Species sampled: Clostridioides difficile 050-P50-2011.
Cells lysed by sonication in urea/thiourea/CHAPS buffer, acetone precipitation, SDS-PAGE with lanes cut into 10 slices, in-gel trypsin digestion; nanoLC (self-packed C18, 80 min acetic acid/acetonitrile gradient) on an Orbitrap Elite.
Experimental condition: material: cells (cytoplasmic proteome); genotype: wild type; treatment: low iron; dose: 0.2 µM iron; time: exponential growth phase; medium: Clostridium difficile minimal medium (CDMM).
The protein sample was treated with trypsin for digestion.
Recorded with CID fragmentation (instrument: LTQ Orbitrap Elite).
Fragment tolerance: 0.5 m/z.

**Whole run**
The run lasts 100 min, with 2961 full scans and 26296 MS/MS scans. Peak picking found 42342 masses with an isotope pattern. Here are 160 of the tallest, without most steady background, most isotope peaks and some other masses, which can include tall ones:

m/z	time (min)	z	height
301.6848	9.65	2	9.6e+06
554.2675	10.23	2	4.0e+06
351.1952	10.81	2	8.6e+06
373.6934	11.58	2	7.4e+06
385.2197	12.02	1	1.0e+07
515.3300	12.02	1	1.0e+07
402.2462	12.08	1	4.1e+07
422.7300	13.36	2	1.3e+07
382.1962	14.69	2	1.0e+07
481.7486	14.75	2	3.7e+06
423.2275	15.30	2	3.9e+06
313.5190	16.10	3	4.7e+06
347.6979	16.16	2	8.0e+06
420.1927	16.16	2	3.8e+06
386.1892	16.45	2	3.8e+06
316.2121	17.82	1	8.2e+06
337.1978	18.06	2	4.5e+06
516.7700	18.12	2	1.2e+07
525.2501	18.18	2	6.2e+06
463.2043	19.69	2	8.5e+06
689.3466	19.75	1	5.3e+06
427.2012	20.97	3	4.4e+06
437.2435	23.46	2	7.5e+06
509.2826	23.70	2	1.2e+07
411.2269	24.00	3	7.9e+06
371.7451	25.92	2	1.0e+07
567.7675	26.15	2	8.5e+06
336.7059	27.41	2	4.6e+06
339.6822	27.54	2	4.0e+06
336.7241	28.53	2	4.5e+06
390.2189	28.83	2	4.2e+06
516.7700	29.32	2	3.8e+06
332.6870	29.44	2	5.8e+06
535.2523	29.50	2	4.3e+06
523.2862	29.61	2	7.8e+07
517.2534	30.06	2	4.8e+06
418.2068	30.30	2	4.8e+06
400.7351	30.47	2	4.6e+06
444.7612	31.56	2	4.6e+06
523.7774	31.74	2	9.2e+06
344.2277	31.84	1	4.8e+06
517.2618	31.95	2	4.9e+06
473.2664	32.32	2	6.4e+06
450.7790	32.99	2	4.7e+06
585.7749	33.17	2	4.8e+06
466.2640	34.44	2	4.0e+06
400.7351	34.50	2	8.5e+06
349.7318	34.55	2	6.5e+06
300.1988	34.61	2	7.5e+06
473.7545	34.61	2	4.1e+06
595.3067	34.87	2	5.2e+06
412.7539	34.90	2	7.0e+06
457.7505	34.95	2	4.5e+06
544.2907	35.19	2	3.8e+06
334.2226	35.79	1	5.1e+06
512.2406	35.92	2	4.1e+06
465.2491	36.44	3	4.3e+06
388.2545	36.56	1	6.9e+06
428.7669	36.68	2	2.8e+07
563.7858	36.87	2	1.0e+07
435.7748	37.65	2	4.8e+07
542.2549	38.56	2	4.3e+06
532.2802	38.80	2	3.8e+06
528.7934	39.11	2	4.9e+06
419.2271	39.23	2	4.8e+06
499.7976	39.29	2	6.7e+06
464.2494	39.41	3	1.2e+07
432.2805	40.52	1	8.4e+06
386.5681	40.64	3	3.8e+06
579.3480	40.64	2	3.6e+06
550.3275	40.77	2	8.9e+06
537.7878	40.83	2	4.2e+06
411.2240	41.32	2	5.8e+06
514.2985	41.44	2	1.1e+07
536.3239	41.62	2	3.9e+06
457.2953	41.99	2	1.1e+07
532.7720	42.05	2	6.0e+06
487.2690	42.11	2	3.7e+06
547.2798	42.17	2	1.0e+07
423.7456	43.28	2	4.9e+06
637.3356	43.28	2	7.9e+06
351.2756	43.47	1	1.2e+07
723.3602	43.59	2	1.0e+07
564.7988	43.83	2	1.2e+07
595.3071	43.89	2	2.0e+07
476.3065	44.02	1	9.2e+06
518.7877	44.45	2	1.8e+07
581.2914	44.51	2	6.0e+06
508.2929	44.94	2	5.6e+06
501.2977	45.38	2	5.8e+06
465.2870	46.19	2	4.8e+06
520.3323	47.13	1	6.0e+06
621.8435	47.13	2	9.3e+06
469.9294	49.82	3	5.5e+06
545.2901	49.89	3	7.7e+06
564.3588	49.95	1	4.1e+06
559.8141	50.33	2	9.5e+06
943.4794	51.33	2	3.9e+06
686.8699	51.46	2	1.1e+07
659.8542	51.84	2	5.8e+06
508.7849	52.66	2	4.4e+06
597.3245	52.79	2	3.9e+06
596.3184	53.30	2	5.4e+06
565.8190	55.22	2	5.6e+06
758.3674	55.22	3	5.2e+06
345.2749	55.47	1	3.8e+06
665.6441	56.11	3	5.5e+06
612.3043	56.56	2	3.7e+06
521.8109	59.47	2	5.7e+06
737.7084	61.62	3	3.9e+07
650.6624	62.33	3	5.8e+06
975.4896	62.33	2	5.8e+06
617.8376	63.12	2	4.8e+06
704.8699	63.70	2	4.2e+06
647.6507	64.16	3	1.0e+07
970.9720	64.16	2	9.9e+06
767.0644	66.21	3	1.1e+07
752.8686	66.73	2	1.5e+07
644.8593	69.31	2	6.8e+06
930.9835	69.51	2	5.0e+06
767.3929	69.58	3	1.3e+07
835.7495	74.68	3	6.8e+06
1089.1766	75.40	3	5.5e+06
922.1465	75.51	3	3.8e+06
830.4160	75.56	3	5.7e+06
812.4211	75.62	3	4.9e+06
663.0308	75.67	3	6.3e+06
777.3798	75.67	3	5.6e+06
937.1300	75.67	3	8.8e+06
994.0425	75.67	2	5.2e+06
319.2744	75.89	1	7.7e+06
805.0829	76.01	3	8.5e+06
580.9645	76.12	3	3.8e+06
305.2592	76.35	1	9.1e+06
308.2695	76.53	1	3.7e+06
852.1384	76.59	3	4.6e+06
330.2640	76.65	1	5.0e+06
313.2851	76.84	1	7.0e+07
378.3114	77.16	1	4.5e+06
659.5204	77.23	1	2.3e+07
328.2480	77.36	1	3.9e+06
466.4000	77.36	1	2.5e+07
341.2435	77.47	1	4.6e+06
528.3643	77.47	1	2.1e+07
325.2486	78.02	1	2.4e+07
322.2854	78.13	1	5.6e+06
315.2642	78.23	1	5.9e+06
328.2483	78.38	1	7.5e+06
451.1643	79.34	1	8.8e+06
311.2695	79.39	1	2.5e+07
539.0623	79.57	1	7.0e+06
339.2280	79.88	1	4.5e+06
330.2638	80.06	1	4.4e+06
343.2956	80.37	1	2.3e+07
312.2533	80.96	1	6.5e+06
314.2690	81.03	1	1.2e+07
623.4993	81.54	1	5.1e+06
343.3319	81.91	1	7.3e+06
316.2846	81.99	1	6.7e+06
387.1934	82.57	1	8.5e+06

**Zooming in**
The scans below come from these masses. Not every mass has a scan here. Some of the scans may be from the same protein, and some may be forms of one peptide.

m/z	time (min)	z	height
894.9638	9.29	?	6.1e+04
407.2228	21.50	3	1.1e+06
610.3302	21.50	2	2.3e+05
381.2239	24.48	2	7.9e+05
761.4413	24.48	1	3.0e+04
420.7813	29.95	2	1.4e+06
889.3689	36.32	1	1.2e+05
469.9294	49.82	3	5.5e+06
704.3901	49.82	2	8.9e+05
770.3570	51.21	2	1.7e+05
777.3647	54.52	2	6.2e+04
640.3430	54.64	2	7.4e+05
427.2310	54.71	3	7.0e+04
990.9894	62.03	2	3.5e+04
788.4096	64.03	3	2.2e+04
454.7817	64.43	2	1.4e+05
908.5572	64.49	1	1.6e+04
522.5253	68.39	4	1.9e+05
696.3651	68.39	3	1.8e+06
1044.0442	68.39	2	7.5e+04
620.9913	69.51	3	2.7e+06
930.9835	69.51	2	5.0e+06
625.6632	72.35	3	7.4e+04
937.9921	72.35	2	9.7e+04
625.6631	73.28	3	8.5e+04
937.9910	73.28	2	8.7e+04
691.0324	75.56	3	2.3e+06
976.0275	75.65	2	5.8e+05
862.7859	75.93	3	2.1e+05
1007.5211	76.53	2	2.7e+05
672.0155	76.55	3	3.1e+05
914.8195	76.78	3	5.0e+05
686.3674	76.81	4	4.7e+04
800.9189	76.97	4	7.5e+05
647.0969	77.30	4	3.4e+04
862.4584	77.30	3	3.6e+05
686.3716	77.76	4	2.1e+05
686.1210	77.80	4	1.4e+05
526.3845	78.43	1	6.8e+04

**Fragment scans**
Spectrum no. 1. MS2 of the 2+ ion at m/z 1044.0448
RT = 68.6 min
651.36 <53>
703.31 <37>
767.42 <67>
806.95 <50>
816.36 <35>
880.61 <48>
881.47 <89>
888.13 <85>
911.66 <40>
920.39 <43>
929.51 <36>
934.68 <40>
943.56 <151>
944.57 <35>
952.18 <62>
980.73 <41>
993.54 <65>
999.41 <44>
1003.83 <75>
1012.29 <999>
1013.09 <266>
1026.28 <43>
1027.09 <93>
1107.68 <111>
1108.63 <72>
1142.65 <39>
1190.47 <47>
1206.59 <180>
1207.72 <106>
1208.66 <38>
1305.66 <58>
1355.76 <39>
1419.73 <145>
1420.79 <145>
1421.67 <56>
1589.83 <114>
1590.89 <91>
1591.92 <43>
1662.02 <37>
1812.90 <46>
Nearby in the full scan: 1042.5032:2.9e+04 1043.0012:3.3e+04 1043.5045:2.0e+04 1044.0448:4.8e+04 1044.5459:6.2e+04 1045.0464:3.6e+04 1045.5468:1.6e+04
Fragment matches:
767.42: y(6)
880.61: y(7)
993.54: y(8)
1107.68: y(9)
1206.59: y(10)
1305.66: y(11)
1419.73: y(12)
1589.83: y(14)
888.13: y(16)²⁺
952.18: y(17)²⁺
881.47: b(9)
980.73: b(10)
1207.72: b(12)
1812.90: b(17)
651.36: b(7)-NH3
1108.63: y(9) isotope
1208.66: b(12) isotope
1420.79: y(12) isotope
1590.89: y(14) isotope
Best hit: AIQNAGINVVNLLM[Oxidation]DDDKK, 99%

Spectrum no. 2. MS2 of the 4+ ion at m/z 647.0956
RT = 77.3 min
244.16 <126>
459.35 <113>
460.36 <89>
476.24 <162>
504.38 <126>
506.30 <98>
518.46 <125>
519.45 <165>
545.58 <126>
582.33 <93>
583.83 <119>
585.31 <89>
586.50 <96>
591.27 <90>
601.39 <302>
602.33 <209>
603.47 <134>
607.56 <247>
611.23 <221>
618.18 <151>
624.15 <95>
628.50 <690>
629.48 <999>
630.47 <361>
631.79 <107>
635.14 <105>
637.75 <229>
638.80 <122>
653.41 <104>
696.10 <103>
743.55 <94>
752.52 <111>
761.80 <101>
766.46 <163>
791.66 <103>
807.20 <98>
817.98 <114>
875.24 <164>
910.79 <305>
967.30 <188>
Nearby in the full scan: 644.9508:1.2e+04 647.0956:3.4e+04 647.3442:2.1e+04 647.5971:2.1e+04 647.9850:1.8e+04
Fragment matches:
244.16: y(2)
506.30: y(4)
653.41: y(5)
766.46: y(6)
476.24: y(8)²⁺
582.33: b(11)²⁺
618.18: b(12)²⁺
761.80: b(15)²⁺
817.98: b(16)²⁺
875.24: b(17)²⁺
910.79: b(18)²⁺
967.30: b(19)²⁺
752.52: b(15)-H2O²⁺
Best hit: LRPGEPPTVESASSLLNALFFDPK, 90%

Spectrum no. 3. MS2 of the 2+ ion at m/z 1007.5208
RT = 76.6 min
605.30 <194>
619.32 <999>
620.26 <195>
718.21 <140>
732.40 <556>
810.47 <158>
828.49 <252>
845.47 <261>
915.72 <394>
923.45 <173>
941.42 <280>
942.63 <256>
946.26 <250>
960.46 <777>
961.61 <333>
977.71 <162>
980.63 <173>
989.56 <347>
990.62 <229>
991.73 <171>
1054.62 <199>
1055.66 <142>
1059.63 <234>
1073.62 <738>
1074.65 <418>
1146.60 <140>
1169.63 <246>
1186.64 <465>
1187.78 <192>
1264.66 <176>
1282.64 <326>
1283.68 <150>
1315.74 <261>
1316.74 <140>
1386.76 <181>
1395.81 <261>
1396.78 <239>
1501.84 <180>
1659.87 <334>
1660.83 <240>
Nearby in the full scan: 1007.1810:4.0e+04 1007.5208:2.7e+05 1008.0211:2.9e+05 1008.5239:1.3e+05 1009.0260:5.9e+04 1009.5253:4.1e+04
Fragment matches:
619.32: y(5)
732.40: y(6)
845.47: y(7)
960.46: y(8)
1073.62: y(9)
1186.64: y(10)
1315.74: y(11)
1386.76: y(12)
1501.84: y(13)
1659.87: y(15)
915.72: y(17)²⁺
828.49: b(9)
941.42: b(10)
1054.62: b(11)
1169.63: b(12)
1282.64: b(13)
1395.81: b(14)
810.47: b(9)-H2O
923.45: b(10)-H2O
1264.66: b(13)-H2O
620.26: y(5) isotope
961.61: y(8) isotope
1055.66: b(11) isotope
1074.65: y(9) isotope
1187.78: y(10) isotope
1283.68: b(13) isotope
1316.74: y(11) isotope
1396.78: b(14) isotope
1660.83: y(15) isotope
Best hit: ALGIGTDAEIIDLLGE[Methyl]DER, 40%; ALGIGTDAEIIDLLGEDE[Methyl]R, 40%; ALGIGTDAEIIDLLGED[Methyl]ER, 10%

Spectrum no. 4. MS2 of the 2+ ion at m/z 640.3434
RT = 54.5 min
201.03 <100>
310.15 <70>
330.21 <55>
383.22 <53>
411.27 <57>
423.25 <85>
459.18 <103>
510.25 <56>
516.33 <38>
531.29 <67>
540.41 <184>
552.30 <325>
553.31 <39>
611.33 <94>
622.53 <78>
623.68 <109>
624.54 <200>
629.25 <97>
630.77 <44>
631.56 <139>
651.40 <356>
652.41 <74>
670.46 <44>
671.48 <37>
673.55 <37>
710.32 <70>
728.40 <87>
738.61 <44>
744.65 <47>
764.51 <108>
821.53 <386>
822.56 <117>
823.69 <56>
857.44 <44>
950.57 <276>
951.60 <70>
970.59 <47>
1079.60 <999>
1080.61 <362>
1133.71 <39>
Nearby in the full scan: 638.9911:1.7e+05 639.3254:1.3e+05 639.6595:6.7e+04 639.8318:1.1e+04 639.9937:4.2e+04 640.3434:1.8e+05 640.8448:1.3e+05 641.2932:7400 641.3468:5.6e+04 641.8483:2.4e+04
Fragment matches:
310.15: y(2)
423.25: y(3)
552.30: y(4)
651.40: y(5)
764.51: y(6)
821.53: y(7)
411.27: y(7)²⁺
950.57: y(8)
1079.60: y(9)
540.41: y(9)²⁺
201.03: b(2)
330.21: b(3)
459.18: b(4)
516.33: b(5)
629.25: b(6)
728.40: b(7)
857.44: b(8)
970.59: b(9)
1133.71: b(10)
531.29: y(9)-H2O²⁺
611.33: b(6)-H2O
710.32: b(7)-H2O
631.56: prec-H2O²⁺
553.31: y(4) isotope
652.41: y(5) isotope
822.56: y(7) isotope
951.60: y(8) isotope
1080.61: y(9) isotope
Best hit: TVEEGLVEIYK, 99%

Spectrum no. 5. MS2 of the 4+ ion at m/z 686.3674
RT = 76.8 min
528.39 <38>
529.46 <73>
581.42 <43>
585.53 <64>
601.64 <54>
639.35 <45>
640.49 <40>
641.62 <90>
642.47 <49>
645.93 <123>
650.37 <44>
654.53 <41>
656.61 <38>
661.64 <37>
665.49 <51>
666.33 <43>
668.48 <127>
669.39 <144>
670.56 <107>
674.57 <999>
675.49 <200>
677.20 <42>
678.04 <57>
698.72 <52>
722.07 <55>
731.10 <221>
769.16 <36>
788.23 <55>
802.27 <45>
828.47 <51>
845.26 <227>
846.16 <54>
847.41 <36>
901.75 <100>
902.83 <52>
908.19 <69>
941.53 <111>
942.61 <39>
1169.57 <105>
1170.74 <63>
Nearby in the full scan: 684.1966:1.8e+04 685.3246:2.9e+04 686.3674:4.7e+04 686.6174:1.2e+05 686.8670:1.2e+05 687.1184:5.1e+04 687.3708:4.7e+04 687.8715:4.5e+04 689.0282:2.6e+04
Fragment matches:
645.93: y(11)²⁺
674.57: y(12)²⁺
731.10: y(13)²⁺
845.26: y(15)²⁺
901.75: y(16)²⁺
828.47: b(9)
941.53: b(10)
1169.57: b(12)
942.61: b(10) isotope
1170.74: b(12) isotope
Best hit: ALGIGTDAEIIDLLGEDERLSATLEK, 90%

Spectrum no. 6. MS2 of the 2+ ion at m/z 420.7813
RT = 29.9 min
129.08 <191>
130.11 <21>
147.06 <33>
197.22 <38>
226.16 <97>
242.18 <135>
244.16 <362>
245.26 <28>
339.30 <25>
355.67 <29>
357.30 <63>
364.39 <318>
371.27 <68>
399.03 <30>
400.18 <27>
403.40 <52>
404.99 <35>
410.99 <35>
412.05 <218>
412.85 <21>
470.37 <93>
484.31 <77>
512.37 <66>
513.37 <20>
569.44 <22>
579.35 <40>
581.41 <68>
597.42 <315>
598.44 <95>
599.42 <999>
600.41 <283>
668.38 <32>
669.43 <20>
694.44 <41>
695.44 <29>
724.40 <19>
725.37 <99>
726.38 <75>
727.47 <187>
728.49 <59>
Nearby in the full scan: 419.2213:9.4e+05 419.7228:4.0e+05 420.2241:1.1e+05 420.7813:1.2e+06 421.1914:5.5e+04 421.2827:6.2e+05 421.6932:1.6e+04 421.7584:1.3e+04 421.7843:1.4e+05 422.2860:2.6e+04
Fragment matches:
147.06: y(1)
244.16: y(2)
357.30: y(3)
470.37: y(4)
599.42: y(5)
727.47: y(6)
364.39: y(6)²⁺
242.18: b(2)
371.27: b(3)
484.31: b(4)
597.42: b(5)
694.44: b(6)
129.08: y(1)-H2O
226.16: y(2)-H2O
339.30: y(3)-H2O
581.41: y(5)-H2O
579.35: b(5)-H2O
569.44: a(5)
412.05: prec-H2O²⁺
598.44: b(5) isotope
600.41: y(5) isotope
728.49: y(6) isotope
Best hit: IKELIPK, 95%

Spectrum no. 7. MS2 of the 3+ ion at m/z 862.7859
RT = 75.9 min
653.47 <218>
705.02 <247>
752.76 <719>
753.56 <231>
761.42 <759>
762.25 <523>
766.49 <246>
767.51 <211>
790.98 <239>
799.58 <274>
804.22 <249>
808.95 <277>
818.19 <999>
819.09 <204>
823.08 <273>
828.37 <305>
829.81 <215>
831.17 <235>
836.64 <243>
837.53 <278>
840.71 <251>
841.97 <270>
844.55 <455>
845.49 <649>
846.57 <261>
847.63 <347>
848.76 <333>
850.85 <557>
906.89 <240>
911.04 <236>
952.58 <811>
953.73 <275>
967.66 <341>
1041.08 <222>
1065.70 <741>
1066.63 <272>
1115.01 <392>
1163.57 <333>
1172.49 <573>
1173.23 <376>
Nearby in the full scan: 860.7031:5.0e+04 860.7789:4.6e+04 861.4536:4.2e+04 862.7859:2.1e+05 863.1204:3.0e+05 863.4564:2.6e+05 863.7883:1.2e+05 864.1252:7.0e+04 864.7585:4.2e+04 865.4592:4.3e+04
Compared with scan 2, the neutral mass is about 0.98 Da heavier. The peaks in common include scan 2's b(15)²⁺, b(16)²⁺, b(18)²⁺, b(19)²⁺, y(5) and y(6).
Fragment matches:
653.47: y(5)
766.49: y(6)
837.53: y(7)
952.58: y(8)
1065.70: y(9)
1163.57: b(11)
705.02: b(14)²⁺
761.42: b(15)²⁺
818.19: b(16)²⁺
911.04: b(18)²⁺
967.66: b(19)²⁺
1041.08: b(20)²⁺
1115.01: b(21)²⁺
1172.49: b(22)²⁺
953.73: y(8) isotope
1066.63: y(9) isotope
Best hit: LRPGEPPTVESASSLLN[Deamidated]ALFFDPK, 90%

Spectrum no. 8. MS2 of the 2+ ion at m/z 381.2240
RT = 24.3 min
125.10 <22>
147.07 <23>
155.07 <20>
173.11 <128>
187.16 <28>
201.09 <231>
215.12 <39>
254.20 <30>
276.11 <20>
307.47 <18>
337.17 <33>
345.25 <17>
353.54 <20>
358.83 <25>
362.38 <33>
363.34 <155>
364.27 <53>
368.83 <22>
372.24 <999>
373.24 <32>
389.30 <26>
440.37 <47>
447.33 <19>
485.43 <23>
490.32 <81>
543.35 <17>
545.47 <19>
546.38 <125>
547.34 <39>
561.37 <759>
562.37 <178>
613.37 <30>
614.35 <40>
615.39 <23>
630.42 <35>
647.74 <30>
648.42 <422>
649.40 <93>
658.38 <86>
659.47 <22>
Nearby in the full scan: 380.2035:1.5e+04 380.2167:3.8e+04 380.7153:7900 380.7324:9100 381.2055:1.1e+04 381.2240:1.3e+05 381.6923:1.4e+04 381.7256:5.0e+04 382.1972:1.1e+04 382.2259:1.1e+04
Fragment matches:
147.07: y(1)
276.11: y(2)
389.30: y(3)
490.32: y(4)
561.37: y(5)
648.42: y(6)
201.09: b(2)
615.39: b(6)
543.35: y(5)-H2O
630.42: y(6)-H2O
254.20: b(3)-H2O
173.11: a(2)
372.24: prec-H2O²⁺
562.37: y(5) isotope
649.40: y(6) isotope
Best hit: LSATLEK, 99%

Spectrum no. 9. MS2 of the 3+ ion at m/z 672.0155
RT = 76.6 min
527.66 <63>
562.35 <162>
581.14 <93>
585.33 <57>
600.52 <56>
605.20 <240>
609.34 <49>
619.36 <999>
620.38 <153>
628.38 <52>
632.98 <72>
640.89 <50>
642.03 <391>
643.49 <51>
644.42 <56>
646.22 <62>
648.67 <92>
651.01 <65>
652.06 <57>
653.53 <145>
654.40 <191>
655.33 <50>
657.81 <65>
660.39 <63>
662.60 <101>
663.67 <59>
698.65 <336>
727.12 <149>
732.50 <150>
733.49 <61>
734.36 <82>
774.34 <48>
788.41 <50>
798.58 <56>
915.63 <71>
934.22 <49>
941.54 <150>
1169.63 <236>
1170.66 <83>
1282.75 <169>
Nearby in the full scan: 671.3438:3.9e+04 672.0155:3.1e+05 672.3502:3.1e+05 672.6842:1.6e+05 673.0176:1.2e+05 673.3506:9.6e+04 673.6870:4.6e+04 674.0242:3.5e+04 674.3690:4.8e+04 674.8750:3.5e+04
Fragment matches:
562.35: y(4)
619.36: y(5)
732.50: y(6)
915.63: y(17)²⁺
628.38: b(7)
941.54: b(10)
1169.63: b(12)
1282.75: b(13)
642.03: b(13)²⁺
698.65: b(14)²⁺
727.12: b(15)²⁺
798.58: b(16)²⁺
632.98: b(13)-H2O²⁺
620.38: y(5) isotope
733.49: y(6) isotope
1170.66: b(12) isotope
Best hit: ALGIGTDAEIIDLLGE[Methyl]DER, 25%; ALGIGTDAEIIDLLGEDE[Methyl]R, 10%; other, 65%

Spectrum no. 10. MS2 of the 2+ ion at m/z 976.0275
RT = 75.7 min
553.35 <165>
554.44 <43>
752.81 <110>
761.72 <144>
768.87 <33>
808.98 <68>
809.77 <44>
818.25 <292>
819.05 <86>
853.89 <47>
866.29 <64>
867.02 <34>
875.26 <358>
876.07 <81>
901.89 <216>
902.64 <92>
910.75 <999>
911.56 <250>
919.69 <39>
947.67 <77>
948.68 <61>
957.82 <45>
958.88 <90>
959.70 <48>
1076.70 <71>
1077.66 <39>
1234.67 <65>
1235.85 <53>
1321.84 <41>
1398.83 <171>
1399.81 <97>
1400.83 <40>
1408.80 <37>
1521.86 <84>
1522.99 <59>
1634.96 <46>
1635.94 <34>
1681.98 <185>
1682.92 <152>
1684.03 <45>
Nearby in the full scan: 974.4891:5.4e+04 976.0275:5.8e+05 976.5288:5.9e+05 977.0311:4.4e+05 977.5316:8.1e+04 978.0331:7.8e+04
Against scan 2, the neutral mass is about 634.31 Da lighter. Shared peaks include that scan's b(15)²⁺, b(16)²⁺ and b(17)²⁺.
Fragment matches:
1398.83: y(14)
1681.98: y(17)
553.35: b(5)
947.67: b(9)
1076.70: b(10)
1234.67: b(12)
1321.84: b(13)
1408.80: b(14)
1521.86: b(15)
761.72: b(15)²⁺
1634.96: b(16)
818.25: b(16)²⁺
875.26: b(17)²⁺
910.75: b(18)²⁺ or y(18)-H2O²⁺
554.44: b(5) isotope
1077.66: b(10) isotope
1235.85: b(12) isotope
1399.81: y(14) isotope
1522.99: b(15) isotope
1635.94: b(16) isotope
1682.92: y(17) isotope
Best hit: LRPGEPPTVESASSLLNAL, 99%

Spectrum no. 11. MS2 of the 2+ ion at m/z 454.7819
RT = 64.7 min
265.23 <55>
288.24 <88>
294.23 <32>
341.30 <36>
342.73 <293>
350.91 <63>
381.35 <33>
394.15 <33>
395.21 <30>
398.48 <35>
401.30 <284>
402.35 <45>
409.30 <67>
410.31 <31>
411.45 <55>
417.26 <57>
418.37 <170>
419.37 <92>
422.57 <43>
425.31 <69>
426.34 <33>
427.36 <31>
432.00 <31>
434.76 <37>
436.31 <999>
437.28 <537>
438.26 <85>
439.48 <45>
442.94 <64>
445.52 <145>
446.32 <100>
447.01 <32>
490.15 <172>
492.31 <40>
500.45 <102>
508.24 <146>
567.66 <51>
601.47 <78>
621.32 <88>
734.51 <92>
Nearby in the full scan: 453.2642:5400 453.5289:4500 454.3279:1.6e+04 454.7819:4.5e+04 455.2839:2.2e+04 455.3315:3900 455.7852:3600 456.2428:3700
Fragment matches:
288.24: y(2)
401.30: y(3)
500.45: y(4)
601.47: y(5)
409.30: b(4)
508.24: b(5)
621.32: b(6)
734.51: b(7)
402.35: y(3) isotope
Best hit: [Gln->pyro-Glu]-QPVTVLLR, 99%

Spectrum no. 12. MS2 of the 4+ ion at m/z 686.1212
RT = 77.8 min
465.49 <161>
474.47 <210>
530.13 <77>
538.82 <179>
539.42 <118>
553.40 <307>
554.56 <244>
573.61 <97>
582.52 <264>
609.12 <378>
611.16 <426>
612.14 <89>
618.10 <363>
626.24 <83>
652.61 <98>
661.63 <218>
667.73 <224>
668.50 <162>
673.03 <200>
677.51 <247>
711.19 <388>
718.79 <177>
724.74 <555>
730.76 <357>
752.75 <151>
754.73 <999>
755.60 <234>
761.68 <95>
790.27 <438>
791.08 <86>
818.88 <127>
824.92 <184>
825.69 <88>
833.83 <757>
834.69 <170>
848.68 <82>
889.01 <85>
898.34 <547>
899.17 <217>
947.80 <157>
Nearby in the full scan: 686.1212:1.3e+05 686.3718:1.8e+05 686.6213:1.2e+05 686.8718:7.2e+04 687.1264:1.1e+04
Against scan 2, this peptide measures about 156.10 Da heavier. The peaks in common include that scan's b(11)²⁺, b(12)²⁺ and b(15)²⁺.
Fragment matches:
711.19: y(12)²⁺
754.73: y(13)²⁺
790.27: y(14)²⁺
833.83: y(15)²⁺
898.34: y(16)²⁺
947.80: y(17)²⁺
730.76: y(20)³⁺
553.40: b(5)
538.82: b(10)²⁺
582.52: b(11)²⁺
618.10: b(12)²⁺
661.63: b(13)²⁺
761.68: b(15)²⁺
474.47: b(9)²⁺ or y(12)³⁺
Best hit: LRPGEPPTVESASSLLNALFFDPKR, 90%

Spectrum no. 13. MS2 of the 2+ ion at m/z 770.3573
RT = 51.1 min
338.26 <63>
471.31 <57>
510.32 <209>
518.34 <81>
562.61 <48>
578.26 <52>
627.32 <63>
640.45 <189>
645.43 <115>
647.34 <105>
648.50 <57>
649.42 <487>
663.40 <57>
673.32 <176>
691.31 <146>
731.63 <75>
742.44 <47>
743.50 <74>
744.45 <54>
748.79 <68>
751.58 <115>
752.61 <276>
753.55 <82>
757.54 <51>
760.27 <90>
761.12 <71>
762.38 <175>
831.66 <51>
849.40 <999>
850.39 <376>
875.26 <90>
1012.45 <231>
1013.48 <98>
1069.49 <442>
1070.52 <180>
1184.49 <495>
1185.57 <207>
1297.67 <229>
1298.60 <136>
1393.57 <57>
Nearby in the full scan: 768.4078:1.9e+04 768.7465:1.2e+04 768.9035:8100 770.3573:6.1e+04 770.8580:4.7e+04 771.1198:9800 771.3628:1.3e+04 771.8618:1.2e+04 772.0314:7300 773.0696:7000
Fragment matches:
518.34: y(4)
647.34: y(5)
762.38: y(6)
849.40: y(7)
1012.45: y(8)
1069.49: y(9)
1184.49: y(10)
1297.67: y(11)
649.42: y(11)²⁺
471.31: b(4)
691.31: b(6)
1393.57: b(12)
640.45: y(11)-H2O²⁺
338.26: b(3)-H2O
510.32: b(5)-H2O
673.32: b(6)-H2O
760.27: b(7)-H2O
875.26: b(8)-H2O
663.40: a(6)
648.50: y(5) isotope
850.39: y(7) isotope
1013.48: y(8) isotope
1070.52: y(9) isotope
1185.57: y(10) isotope
1298.60: y(11) isotope
Best hit: EILDGYSDEEEIK, 99%

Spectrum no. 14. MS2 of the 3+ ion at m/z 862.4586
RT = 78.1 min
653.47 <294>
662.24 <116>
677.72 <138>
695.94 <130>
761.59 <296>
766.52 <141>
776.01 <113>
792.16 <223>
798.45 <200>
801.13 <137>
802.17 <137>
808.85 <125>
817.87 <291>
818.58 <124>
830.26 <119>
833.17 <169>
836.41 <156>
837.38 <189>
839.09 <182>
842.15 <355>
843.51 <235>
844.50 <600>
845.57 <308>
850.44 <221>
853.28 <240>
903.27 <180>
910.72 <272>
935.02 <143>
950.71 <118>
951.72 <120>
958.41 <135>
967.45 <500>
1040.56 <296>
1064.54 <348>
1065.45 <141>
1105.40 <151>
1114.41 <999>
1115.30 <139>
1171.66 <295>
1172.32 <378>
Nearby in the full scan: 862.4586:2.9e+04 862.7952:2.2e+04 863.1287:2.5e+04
Same neutral mass as scan 2, in a different charge state. Shared peaks include scan 2's b(15)²⁺, b(16)²⁺, b(18)²⁺, b(19)²⁺, y(5) and y(6).
Fragment matches:
653.47: y(5)
766.52: y(6)
837.38: y(7)
1064.54: y(9)
761.59: b(15)²⁺
817.87: b(16)²⁺
910.72: b(18)²⁺
967.45: b(19)²⁺
1040.56: b(20)²⁺
1114.41: b(21)²⁺
1171.66: b(22)²⁺
1065.45: y(9) isotope
Best hit: LRPGEPPTVESASSLLNALFFDPK, 90%

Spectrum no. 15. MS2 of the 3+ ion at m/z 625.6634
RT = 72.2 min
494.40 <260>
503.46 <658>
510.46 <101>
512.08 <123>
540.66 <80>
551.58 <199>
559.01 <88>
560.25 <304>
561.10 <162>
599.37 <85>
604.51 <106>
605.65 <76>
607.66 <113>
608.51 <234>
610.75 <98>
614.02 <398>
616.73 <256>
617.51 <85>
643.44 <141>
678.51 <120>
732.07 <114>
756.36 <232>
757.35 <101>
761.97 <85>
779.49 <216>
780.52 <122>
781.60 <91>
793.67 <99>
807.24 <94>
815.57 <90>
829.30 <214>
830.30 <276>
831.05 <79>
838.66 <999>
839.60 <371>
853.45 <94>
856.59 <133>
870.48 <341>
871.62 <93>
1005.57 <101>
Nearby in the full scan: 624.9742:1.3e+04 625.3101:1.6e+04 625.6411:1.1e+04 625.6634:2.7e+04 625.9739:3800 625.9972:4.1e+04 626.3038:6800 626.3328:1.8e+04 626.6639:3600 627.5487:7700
Fragment matches:
678.51: y(6)
779.49: y(7)
1005.57: y(9)
503.46: y(9)²⁺
560.25: y(10)²⁺
643.44: b(6)
756.36: b(7)
870.48: b(8)
599.37: b(11)²⁺
815.57: b(15)²⁺
757.35: b(7) isotope
780.52: y(7) isotope
871.62: b(8) isotope
Best hit: ISAE[Methyl]DIINPETGEVFVK, 30%; ISAED[Methyl]IINPETGEVFVK, 5%; other, 65%

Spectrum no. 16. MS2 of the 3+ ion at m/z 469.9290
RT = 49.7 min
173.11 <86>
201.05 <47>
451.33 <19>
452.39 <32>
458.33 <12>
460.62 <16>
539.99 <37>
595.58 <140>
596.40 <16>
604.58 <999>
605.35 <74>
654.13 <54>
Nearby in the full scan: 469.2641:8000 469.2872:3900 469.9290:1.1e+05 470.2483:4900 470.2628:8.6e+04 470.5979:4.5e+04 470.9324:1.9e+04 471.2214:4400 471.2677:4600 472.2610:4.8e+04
Fragment matches:
539.99: y(9)²⁺
604.58: y(10)²⁺
654.13: y(11)²⁺
201.05: b(2)
595.58: y(10)-H2O²⁺
173.11: a(2)
Best hit: TVEEGLVEIYKK, 90%

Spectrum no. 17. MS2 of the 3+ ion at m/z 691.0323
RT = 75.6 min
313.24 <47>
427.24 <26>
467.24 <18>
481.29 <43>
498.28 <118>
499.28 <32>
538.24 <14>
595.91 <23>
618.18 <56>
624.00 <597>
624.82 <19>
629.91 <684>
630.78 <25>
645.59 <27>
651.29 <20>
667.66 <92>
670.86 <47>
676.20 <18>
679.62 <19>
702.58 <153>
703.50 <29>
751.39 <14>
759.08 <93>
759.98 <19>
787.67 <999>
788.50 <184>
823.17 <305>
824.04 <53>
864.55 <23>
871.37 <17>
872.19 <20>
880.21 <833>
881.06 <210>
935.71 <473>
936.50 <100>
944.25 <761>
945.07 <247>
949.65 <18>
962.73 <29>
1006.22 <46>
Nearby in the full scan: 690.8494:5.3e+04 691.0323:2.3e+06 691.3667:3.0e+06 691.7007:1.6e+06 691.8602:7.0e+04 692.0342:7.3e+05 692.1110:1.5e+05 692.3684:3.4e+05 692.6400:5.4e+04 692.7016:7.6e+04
Fragment matches:
645.59: y(11)²⁺
702.58: y(12)²⁺
759.08: y(13)²⁺
787.67: y(14)²⁺
823.17: y(15)²⁺
880.21: y(16)²⁺
944.25: y(17)²⁺
629.91: y(17)³⁺
667.66: y(18)³⁺
313.24: b(3)
427.24: b(4)
498.28: b(5)
481.29: b(5)-NH3
651.29: b(7)-NH3
499.28: b(5) isotope
Best hit: AIQNAGINVVNLLMDDDKK, 99%

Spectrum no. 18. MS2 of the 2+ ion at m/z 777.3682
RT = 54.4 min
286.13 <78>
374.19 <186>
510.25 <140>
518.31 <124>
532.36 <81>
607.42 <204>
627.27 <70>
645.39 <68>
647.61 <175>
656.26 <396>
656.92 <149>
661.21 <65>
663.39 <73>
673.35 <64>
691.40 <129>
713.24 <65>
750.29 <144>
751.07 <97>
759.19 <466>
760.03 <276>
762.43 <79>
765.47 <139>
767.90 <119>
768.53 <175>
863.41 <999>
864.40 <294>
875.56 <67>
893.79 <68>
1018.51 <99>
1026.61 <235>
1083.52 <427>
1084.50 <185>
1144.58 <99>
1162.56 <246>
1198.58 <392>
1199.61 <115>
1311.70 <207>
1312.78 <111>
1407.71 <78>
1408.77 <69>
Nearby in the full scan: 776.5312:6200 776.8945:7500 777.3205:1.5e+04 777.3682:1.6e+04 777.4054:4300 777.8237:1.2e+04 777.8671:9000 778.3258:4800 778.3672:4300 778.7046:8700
Relative to scan 13, the neutral mass is about 14.02 Da heavier. The peaks in common include that scan's b(6) and y(4). Moved by the same mass: that scan's y(5) to 661.21, y(7) to 863.41, y(8) to 1026.61, y(9) to 1083.52, y(10) to 1198.58.
Fragment matches:
518.31: y(4)
661.21: y(5)
863.41: y(7)
1026.61: y(8)
1083.52: y(9)
1198.58: y(10)
1311.70: y(11)
656.26: y(11)²⁺
713.24: y(12)²⁺
691.40: b(6)
510.25: b(5)-H2O
673.35: b(6)-H2O
875.56: b(8)-H2O
1018.51: b(9)-H2O
663.39: a(6)
768.53: prec-H2O²⁺
864.40: y(7) isotope
1084.50: y(9) isotope
1199.61: y(10) isotope
1312.78: y(11) isotope
Best hit: EILDGYSDE[Methyl]EEIK, 65%; EILDGYSDEEE[Methyl]IK, 10%; EILDGYSDEE[Methyl]EIK, 10%; other, 15%

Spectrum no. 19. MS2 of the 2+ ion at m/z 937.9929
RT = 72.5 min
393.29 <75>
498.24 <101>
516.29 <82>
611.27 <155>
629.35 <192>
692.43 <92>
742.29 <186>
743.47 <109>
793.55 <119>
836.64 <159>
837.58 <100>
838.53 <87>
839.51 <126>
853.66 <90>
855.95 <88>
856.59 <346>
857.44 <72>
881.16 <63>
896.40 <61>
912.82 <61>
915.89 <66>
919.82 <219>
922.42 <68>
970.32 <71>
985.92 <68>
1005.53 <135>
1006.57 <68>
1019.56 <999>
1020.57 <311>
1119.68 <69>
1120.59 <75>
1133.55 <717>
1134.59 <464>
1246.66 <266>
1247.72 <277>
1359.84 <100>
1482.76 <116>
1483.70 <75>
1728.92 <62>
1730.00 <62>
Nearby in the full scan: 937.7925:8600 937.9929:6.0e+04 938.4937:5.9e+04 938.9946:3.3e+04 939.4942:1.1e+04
Fragment matches:
393.29: y(3)
692.43: y(6)
793.55: y(7)
922.42: y(8)
1019.56: y(9)
1133.55: y(10)
1246.66: y(11)
1359.84: y(12)
516.29: b(5)
629.35: b(6)
742.29: b(7)
856.59: b(8)
1482.76: b(14)
1728.92: b(16)
498.24: b(5)-H2O
611.27: b(6)-H2O
839.51: b(8)-NH3
743.47: b(7) isotope
857.44: b(8) isotope
1020.57: y(9) isotope
1134.59: y(10) isotope
1483.70: b(14) isotope
1730.00: b(16) isotope
Best hit: ISAEDIINPETGE[Methyl]VFVK, 80%; other, 20%

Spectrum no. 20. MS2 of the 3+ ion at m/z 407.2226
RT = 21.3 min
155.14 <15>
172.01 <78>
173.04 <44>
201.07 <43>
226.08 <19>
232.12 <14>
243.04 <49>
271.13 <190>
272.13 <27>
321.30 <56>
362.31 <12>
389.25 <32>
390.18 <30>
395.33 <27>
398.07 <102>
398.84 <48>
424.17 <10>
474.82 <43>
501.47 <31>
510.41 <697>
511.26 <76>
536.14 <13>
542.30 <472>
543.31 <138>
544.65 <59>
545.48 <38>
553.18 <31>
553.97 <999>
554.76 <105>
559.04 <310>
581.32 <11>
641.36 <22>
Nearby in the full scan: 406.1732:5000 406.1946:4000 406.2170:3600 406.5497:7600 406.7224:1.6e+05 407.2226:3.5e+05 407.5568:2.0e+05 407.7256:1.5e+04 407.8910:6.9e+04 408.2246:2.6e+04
Fragment matches:
474.82: y(8)²⁺
510.41: y(9)²⁺
553.97: y(10)²⁺
201.07: b(2)
Best hit: LSATLEKDNTK, 99%

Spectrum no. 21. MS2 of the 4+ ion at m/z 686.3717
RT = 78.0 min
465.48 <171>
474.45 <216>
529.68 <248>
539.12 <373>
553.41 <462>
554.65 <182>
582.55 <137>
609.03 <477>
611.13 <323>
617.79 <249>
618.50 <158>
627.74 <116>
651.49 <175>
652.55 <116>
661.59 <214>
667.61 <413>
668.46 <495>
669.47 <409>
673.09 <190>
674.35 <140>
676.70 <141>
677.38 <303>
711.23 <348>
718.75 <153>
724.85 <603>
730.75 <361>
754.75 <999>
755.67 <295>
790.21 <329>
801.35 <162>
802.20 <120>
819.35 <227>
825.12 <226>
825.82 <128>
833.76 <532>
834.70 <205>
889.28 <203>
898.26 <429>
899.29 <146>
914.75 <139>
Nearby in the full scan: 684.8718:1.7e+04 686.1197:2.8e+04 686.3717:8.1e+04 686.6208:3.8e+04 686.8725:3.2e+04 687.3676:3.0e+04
Fragment matches:
667.61: y(11)²⁺
711.23: y(12)²⁺
754.75: y(13)²⁺
790.21: y(14)²⁺
833.76: y(15)²⁺
898.26: y(16)²⁺
730.75: y(20)³⁺
553.41: b(5)
539.12: b(10)²⁺
582.55: b(11)²⁺
617.79: b(12)²⁺
661.59: b(13)²⁺
474.45: b(9)²⁺ or y(12)³⁺
Best hit: LRPGEPPTVESASSLLNALFFDPKR via the M+1 peak, 85%; other, 15%

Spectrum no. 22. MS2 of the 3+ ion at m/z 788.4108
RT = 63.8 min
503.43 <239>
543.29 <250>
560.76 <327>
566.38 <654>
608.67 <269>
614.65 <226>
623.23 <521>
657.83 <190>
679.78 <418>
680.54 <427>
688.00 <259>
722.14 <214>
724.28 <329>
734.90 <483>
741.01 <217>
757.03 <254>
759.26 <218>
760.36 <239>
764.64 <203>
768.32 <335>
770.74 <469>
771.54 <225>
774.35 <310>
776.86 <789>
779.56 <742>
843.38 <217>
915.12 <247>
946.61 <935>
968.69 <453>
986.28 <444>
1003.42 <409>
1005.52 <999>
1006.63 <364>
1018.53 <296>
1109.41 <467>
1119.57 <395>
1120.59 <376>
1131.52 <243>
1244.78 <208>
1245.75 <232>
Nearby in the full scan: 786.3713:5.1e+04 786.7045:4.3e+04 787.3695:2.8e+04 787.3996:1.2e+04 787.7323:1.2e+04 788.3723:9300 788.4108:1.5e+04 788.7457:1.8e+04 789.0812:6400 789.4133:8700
Fragment matches:
779.56: y(7)
1005.52: y(9)
1119.57: y(10)
560.76: y(10)²⁺
774.35: b(7)
1018.53: b(9)
1131.52: b(10)
566.38: b(10)²⁺
1244.78: b(11)
623.23: b(11)²⁺
679.78: b(12)²⁺
843.38: b(15)²⁺
986.28: b(18)²⁺
1109.41: b(20)²⁺
503.43: y(9)²⁺ or b(4)
1006.63: y(9) isotope
Best hit: IM[Oxidation]NKISAEDIINPETGEVFVK, 99%

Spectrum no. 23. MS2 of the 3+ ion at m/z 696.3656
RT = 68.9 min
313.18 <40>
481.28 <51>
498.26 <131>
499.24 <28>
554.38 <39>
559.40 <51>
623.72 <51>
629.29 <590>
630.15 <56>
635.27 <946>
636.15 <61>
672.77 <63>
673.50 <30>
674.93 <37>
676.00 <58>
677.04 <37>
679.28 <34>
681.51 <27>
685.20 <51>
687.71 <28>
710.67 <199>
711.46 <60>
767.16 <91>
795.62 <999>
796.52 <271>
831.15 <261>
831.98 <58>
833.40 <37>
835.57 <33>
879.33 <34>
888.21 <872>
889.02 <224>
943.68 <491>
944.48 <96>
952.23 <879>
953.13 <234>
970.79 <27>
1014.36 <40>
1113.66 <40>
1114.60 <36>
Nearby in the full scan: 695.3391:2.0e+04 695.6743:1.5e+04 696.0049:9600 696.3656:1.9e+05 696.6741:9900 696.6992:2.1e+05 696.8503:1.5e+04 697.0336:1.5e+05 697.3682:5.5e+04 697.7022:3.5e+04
Compared with scan 17, the neutral mass is about 16.00 Da heavier. Shared peaks include that scan's b(3) and b(5). Shifted by that mass, divided by the ion's charge: scan 17's y(12)²⁺ to 710.67, y(14)²⁺ to 795.62, y(15)²⁺ to 831.15, y(16)²⁺ to 888.21, y(17)²⁺ to 952.23.
Fragment matches:
710.67: y(12)²⁺
795.62: y(14)²⁺
831.15: y(15)²⁺
888.21: y(16)²⁺
952.23: y(17)²⁺
635.27: y(17)³⁺
313.18: b(3)
498.26: b(5)
481.28: b(5)-NH3
767.16: y(13)²⁺ or y(6)
499.24: b(5) isotope
Best hit: AIQNAGINVVNLLM[Oxidation]DDDKK, 90%

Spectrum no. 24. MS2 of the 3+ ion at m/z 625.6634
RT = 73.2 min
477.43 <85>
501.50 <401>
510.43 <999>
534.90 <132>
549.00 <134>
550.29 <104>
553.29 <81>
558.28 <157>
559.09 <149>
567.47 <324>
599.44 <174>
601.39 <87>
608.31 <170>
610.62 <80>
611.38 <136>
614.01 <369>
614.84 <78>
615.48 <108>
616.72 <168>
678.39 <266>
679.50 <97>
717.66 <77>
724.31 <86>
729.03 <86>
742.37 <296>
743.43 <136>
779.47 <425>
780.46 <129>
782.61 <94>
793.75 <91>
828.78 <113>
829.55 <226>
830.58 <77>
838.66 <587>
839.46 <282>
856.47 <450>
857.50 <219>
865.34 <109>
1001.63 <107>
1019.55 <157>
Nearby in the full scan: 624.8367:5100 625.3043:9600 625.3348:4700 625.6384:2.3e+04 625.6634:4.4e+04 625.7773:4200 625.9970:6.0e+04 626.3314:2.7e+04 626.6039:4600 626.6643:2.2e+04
Fragment matches:
678.39: y(6)
779.47: y(7)
1019.55: y(9)
510.43: y(9)²⁺
567.47: y(10)²⁺
742.37: b(7)
856.47: b(8)
477.43: b(9)²⁺
549.00: b(10)²⁺
599.44: b(11)²⁺
679.50: y(6) isotope
743.43: b(7) isotope
780.46: y(7) isotope
857.50: b(8) isotope
Best hit: ISAEDIINPE[Methyl]TGEVFVK, 40%; other, 60%

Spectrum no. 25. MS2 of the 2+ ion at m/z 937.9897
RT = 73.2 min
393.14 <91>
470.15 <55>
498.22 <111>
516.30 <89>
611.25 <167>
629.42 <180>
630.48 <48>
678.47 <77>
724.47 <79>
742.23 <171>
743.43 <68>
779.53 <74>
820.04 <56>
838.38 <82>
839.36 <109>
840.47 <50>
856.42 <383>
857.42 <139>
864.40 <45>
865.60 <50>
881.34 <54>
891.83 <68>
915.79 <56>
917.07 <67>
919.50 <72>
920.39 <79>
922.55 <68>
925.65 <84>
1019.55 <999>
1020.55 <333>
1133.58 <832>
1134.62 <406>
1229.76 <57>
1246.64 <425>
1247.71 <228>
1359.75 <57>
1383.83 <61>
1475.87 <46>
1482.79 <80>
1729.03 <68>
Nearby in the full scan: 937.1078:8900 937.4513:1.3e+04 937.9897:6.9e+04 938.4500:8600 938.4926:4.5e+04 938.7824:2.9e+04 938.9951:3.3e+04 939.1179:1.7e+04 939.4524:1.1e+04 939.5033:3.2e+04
Fragment matches:
393.14: y(3)
678.47: y(6)
779.53: y(7)
922.55: y(8)
1019.55: y(9)
1133.58: y(10)
1246.64: y(11)
1359.75: y(12)
881.34: y(16)²⁺
516.30: b(5)
629.42: b(6)
742.23: b(7)
856.42: b(8)
1383.83: b(13)
1482.79: b(14)
1729.03: b(16)
1229.76: y(11)-NH3
498.22: b(5)-H2O
611.25: b(6)-H2O
724.47: b(7)-H2O
839.36: b(8)-NH3
925.65: a(9)
838.38: b(8)-H2O or y(15)²⁺
630.48: b(6) isotope
743.43: b(7) isotope
840.47: b(8)-NH3 isotope
857.42: b(8) isotope
1020.55: y(9) isotope
1134.62: y(10) isotope
1247.71: y(11) isotope
Best hit: ISAEDIINPE[Methyl]TGEVFVK, 85%; other, 15%

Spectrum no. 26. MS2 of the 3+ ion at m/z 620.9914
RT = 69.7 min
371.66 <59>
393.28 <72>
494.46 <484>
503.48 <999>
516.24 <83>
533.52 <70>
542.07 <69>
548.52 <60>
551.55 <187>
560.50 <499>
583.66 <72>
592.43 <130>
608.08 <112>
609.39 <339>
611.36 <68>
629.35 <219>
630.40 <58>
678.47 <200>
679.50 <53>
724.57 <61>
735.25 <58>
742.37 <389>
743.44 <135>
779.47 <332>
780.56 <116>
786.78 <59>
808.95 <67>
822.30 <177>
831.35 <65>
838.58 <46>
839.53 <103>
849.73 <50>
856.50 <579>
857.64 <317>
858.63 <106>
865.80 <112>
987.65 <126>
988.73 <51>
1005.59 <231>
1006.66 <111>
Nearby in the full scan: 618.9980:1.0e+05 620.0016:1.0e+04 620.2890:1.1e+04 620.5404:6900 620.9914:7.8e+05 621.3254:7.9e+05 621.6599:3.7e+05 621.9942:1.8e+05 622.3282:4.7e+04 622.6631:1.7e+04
Compared with scan 25, the neutral mass is about 14.01 Da lighter. The peaks in common include scan 25's b(5), b(6), b(7), b(8), y(3), y(6) and y(7). Moved by the same mass: that scan's y(9) to 1005.59.
Fragment matches:
393.28: y(3)
678.47: y(6)
779.47: y(7)
1005.59: y(9)
503.48: y(9)²⁺
560.50: y(10)²⁺
516.24: b(5)
629.35: b(6)
742.37: b(7)
856.50: b(8)
592.43: b(11)²⁺
494.46: y(9)-H2O²⁺
551.55: y(10)-H2O²⁺
608.08: y(11)-H2O²⁺
611.36: b(6)-H2O
630.40: b(6) isotope
679.50: y(6) isotope
743.44: b(7) isotope
780.56: y(7) isotope
857.64: b(8) isotope
1006.66: y(9) isotope
Best hit: ISAEDIINPETGEVFVK, 99%

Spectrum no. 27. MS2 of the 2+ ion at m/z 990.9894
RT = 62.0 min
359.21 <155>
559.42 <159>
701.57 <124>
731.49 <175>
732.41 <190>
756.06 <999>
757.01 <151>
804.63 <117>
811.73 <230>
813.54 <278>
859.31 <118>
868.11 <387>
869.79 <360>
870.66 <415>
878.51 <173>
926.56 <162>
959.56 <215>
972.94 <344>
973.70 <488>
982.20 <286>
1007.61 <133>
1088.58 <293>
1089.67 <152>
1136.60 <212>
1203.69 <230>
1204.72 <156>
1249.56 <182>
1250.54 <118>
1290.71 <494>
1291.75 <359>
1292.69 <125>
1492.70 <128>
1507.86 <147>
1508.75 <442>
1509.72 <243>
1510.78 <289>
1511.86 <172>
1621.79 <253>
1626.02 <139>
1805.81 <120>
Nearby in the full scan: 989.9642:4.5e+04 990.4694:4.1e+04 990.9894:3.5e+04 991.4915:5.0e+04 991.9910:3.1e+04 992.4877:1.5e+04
Compared with scan 13, the neutral mass is about 441.26 Da heavier. Moved by the same mass: scan 13's y(4) to 959.56 (y(8) here), y(5) to 1088.58 (y(9) here), y(6) to 1203.69 (y(10) here), y(7) to 1290.71 (y(11) here), y(9) to 1510.78 (y(13) here).
Fragment matches:
701.57: y(6)
959.56: y(8)
1088.58: y(9)
1203.69: y(10)
1290.71: y(11)
1510.78: y(13)
756.06: y(13)²⁺
869.79: y(15)²⁺
926.56: y(16)²⁺
1492.70: y(13)-H2O
804.63: y(14)-H2O²⁺
813.54: y(7)-NH3 or y(14)²⁺
982.20: prec-H2O²⁺
1089.67: y(9) isotope
1204.72: y(10) isotope
1291.75: y(11) isotope
1511.86: y(13) isotope
Best hit: EILDGYSDEEEIKEAIK, 99%

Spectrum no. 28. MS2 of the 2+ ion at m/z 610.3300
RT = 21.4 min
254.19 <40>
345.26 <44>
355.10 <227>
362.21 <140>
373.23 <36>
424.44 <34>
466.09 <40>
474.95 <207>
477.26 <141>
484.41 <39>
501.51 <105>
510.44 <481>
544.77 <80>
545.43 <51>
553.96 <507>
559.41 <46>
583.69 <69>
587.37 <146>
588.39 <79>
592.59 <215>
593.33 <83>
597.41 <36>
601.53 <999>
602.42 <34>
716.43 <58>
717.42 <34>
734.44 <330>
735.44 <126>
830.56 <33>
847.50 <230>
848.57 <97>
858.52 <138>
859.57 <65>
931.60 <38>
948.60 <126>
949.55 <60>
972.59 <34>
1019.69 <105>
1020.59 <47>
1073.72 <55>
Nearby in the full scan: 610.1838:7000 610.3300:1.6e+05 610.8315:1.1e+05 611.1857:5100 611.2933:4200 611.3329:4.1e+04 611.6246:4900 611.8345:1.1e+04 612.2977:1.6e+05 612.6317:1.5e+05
The same neutral mass as scan 20, at another charge and at about the same time. The peaks in common include scan 20's y(8)²⁺, y(9)²⁺ and y(10)²⁺.
Fragment matches:
362.21: y(3)
477.26: y(4)
734.44: y(6)
847.50: y(7)
424.44: y(7)²⁺
948.60: y(8)
474.95: y(8)²⁺
1019.69: y(9)
510.44: y(9)²⁺
553.96: y(10)²⁺
373.23: b(4)
858.52: b(8)
972.59: b(9)
1073.72: b(10)
716.43: y(6)-H2O
931.60: y(8)-NH3
501.51: y(9)-H2O²⁺
254.19: b(3)-H2O
597.41: b(6)-H2O
587.37: y(5)-H2O or a(6)
601.53: prec-H2O²⁺
735.44: y(6) isotope
848.57: y(7) isotope
859.57: b(8) isotope
949.55: y(8) isotope
1020.59: y(9) isotope
Best hit: LSATLEKDNTK, 99%

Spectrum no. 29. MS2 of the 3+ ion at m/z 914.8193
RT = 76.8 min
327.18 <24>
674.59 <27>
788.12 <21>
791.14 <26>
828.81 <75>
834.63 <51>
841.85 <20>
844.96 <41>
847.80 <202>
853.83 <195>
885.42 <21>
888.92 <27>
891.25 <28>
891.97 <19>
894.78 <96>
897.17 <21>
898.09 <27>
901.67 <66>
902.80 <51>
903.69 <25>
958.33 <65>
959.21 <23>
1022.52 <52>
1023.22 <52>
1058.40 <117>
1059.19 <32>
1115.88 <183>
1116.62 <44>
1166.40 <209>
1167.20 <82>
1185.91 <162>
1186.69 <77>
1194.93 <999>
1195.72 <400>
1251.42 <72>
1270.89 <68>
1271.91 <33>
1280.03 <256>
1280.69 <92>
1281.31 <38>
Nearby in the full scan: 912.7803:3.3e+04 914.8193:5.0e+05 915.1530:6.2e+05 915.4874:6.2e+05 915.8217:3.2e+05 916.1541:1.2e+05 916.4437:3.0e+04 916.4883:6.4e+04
Same neutral mass as scan 5, at another charge and at about the same time. Shared peaks include scan 5's y(12)²⁺, y(15)²⁺ and y(16)²⁺.
Fragment matches:
674.59: y(12)²⁺
844.96: y(15)²⁺
901.67: y(16)²⁺
958.33: y(17)²⁺
1022.52: y(18)²⁺
1058.40: y(19)²⁺
1115.88: y(20)²⁺
1166.40: y(21)²⁺
1194.93: y(22)²⁺
1251.42: y(23)²⁺
834.63: y(23)³⁺
1280.03: y(24)²⁺
853.83: y(24)³⁺
891.25: y(25)³⁺
847.80: y(24)-H2O³⁺ or y(24)-NH3³⁺
1185.91: y(22)-H2O²⁺ or y(22)-NH3²⁺
Best hit: ALGIGTDAEIIDLLGEDERLSATLEK, 90%

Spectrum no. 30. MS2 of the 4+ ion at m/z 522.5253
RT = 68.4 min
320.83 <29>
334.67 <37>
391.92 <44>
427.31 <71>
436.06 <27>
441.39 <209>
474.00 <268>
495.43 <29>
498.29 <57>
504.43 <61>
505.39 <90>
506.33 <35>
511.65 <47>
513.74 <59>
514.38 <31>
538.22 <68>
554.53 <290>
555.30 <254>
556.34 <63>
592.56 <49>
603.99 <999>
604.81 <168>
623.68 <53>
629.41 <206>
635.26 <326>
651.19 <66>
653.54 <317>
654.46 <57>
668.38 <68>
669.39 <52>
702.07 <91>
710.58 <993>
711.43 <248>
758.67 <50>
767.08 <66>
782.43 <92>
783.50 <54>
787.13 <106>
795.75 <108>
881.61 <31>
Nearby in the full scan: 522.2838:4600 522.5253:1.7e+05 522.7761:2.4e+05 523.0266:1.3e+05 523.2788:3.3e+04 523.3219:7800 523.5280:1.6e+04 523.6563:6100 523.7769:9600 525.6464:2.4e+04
The same neutral mass as scan 23, in a different charge state. Recurring here: scan 23's b(5), y(12)²⁺, y(14)²⁺ and y(17)³⁺.
Fragment matches:
505.39: y(4)
603.99: y(10)²⁺
653.54: y(11)²⁺
710.58: y(12)²⁺
474.00: y(12)³⁺
767.08: y(13)²⁺
795.75: y(14)²⁺
635.26: y(17)³⁺
427.31: b(4)
498.29: b(5)
668.38: b(7)
782.43: b(8)
881.61: b(9)
441.39: b(9)²⁺
554.53: y(9)²⁺ or y(15)³⁺
506.33: y(4) isotope
783.50: b(8) isotope
Best hit: AIQNAGINVVNLLM[Oxidation]DDDKK, 99%

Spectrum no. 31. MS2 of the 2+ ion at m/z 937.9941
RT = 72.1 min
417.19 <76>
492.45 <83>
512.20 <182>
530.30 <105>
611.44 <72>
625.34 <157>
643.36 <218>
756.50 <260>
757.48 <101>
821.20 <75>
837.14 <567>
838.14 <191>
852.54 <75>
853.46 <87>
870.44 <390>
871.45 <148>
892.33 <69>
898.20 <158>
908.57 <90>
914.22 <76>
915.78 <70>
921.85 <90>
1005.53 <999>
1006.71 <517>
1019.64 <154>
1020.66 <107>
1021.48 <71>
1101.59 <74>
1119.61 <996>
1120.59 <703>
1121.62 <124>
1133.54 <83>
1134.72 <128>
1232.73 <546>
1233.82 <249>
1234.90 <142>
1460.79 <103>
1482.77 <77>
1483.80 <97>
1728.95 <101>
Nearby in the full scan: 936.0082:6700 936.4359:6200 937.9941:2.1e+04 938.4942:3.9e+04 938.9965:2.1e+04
Relative to scan 26, the neutral mass is about 14.02 Da heavier. Shared peaks include scan 26's y(9). Moved by the same mass: scan 26's b(5) to 530.30, b(6) to 643.36, b(7) to 756.50, b(8) to 870.44.
Fragment matches:
492.45: y(4)
908.57: y(8)
1005.53: y(9)
1119.61: y(10)
1232.73: y(11)
1460.79: y(13)
530.30: b(5)
643.36: b(6)
756.50: b(7)
870.44: b(8)
1482.77: b(14)
1728.95: b(16)
1101.59: y(10)-H2O
512.20: b(5)-H2O
625.34: b(6)-H2O
852.54: b(8)-H2O
853.46: b(8)-NH3
757.48: b(7) isotope
871.45: b(8) isotope
1006.71: y(9) isotope
1120.59: y(10) isotope
1233.82: y(11) isotope
Best hit: ISAE[Methyl]DIINPETGEVFVK, 85%; other, 15%

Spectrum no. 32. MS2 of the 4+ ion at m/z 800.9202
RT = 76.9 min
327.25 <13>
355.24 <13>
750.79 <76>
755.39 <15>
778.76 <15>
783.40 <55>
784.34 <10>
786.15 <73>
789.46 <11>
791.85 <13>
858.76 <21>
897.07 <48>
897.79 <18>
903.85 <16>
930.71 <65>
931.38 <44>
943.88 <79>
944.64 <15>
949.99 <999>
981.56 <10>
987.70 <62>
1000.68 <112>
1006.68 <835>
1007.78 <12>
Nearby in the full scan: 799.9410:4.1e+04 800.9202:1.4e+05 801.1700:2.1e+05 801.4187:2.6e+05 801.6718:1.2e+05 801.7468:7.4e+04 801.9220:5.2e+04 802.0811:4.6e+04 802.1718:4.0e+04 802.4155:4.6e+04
Fragment matches:
858.76: y(23)³⁺
897.07: y(24)³⁺
1006.68: y(28)³⁺
931.38: y(8)-NH3
Best hit: ALGIGTDAEIIDLLGEDERLSATLEKDNTK, 55%; other, 45%

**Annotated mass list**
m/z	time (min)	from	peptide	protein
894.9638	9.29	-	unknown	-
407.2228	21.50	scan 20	LSATLEKDNTK	rpoB
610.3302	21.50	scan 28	LSATLEKDNTK	rpoB
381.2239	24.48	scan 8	LSATLEK	rpoB
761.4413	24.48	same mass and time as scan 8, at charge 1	LSATLEK	rpoB
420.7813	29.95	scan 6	IKELIPK	rpoB
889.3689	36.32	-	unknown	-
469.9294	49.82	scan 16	TVEEGLVEIYKK	rpoB
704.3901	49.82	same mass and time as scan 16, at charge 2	TVEEGLVEIYKK	rpoB
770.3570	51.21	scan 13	EILDGYSDEEEIK	rpoB
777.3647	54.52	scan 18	EILDGYSDE[Methyl]EEIK (site uncertain)	rpoB
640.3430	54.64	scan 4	TVEEGLVEIYK	rpoB
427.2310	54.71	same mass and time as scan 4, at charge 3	TVEEGLVEIYK	rpoB
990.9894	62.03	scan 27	EILDGYSDEEEIKEAIK	rpoB
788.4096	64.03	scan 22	IM[Oxidation]NKISAEDIINPETGEVFVK	rpoB
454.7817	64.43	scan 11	[Gln->pyro-Glu]-QPVTVLLR	rpoB
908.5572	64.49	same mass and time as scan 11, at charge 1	[Gln->pyro-Glu]-QPVTVLLR	rpoB
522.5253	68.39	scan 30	AIQNAGINVVNLLM[Oxidation]DDDKK	rpoB
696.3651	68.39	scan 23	AIQNAGINVVNLLM[Oxidation]DDDKK	rpoB
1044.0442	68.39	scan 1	AIQNAGINVVNLLM[Oxidation]DDDKK	rpoB
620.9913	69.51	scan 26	ISAEDIINPETGEVFVK	rpoB
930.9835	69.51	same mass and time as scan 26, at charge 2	ISAEDIINPETGEVFVK	rpoB
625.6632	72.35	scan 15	ISAE[Methyl]DIINPETGEVFVK (only a guess)	rpoB, if the peptide is right
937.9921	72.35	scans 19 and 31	ISAE[Methyl]DIINPETGEVFVK	rpoB
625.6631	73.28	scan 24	ISAEDIINPE[Methyl]TGEVFVK (only a guess)	rpoB, if the peptide is right
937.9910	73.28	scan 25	ISAEDIINPE[Methyl]TGEVFVK	rpoB
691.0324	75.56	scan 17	AIQNAGINVVNLLMDDDKK	rpoB
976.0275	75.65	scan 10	LRPGEPPTVESASSLLNAL	rpoB
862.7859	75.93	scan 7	LRPGEPPTVESASSLLN[Deamidated]ALFFDPK	rpoB
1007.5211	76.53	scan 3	ALGIGTDAEIIDLLGE[Methyl]DER (site uncertain)	rpoB
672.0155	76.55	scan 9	ALGIGTDAEIIDLLGE[Methyl]DER (only a guess)	rpoB, if the peptide is right
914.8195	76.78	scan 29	ALGIGTDAEIIDLLGEDERLSATLEK	rpoB
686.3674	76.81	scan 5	ALGIGTDAEIIDLLGEDERLSATLEK	rpoB
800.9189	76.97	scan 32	ALGIGTDAEIIDLLGEDERLSATLEKDNTK (uncertain)	rpoB, if the peptide is right
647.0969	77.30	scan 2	LRPGEPPTVESASSLLNALFFDPK	rpoB
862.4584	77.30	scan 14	LRPGEPPTVESASSLLNALFFDPK	rpoB
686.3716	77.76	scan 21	LRPGEPPTVESASSLLNALFFDPKR via the M+1 peak	rpoB
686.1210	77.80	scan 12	LRPGEPPTVESASSLLNALFFDPKR	rpoB
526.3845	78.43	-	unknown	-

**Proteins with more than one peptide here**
- Scans 1, 2, 3, 4, 5, 6, 7, 8, 10, 11, 12, 13, 14, 16, 17, 18, 20, 21, 22, 23, 25, 26, 27, 28, 29, 30 and 31: 16 peptides of DNA-directed RNA polymerase subunit beta (rpoB, Q18CF1). These scans cover residues 189-263, 284-304, 316-334, 369-385 and 388-394 of its 1238 residues. Scans 9, 15, 19, 24 and 32 may belong here too.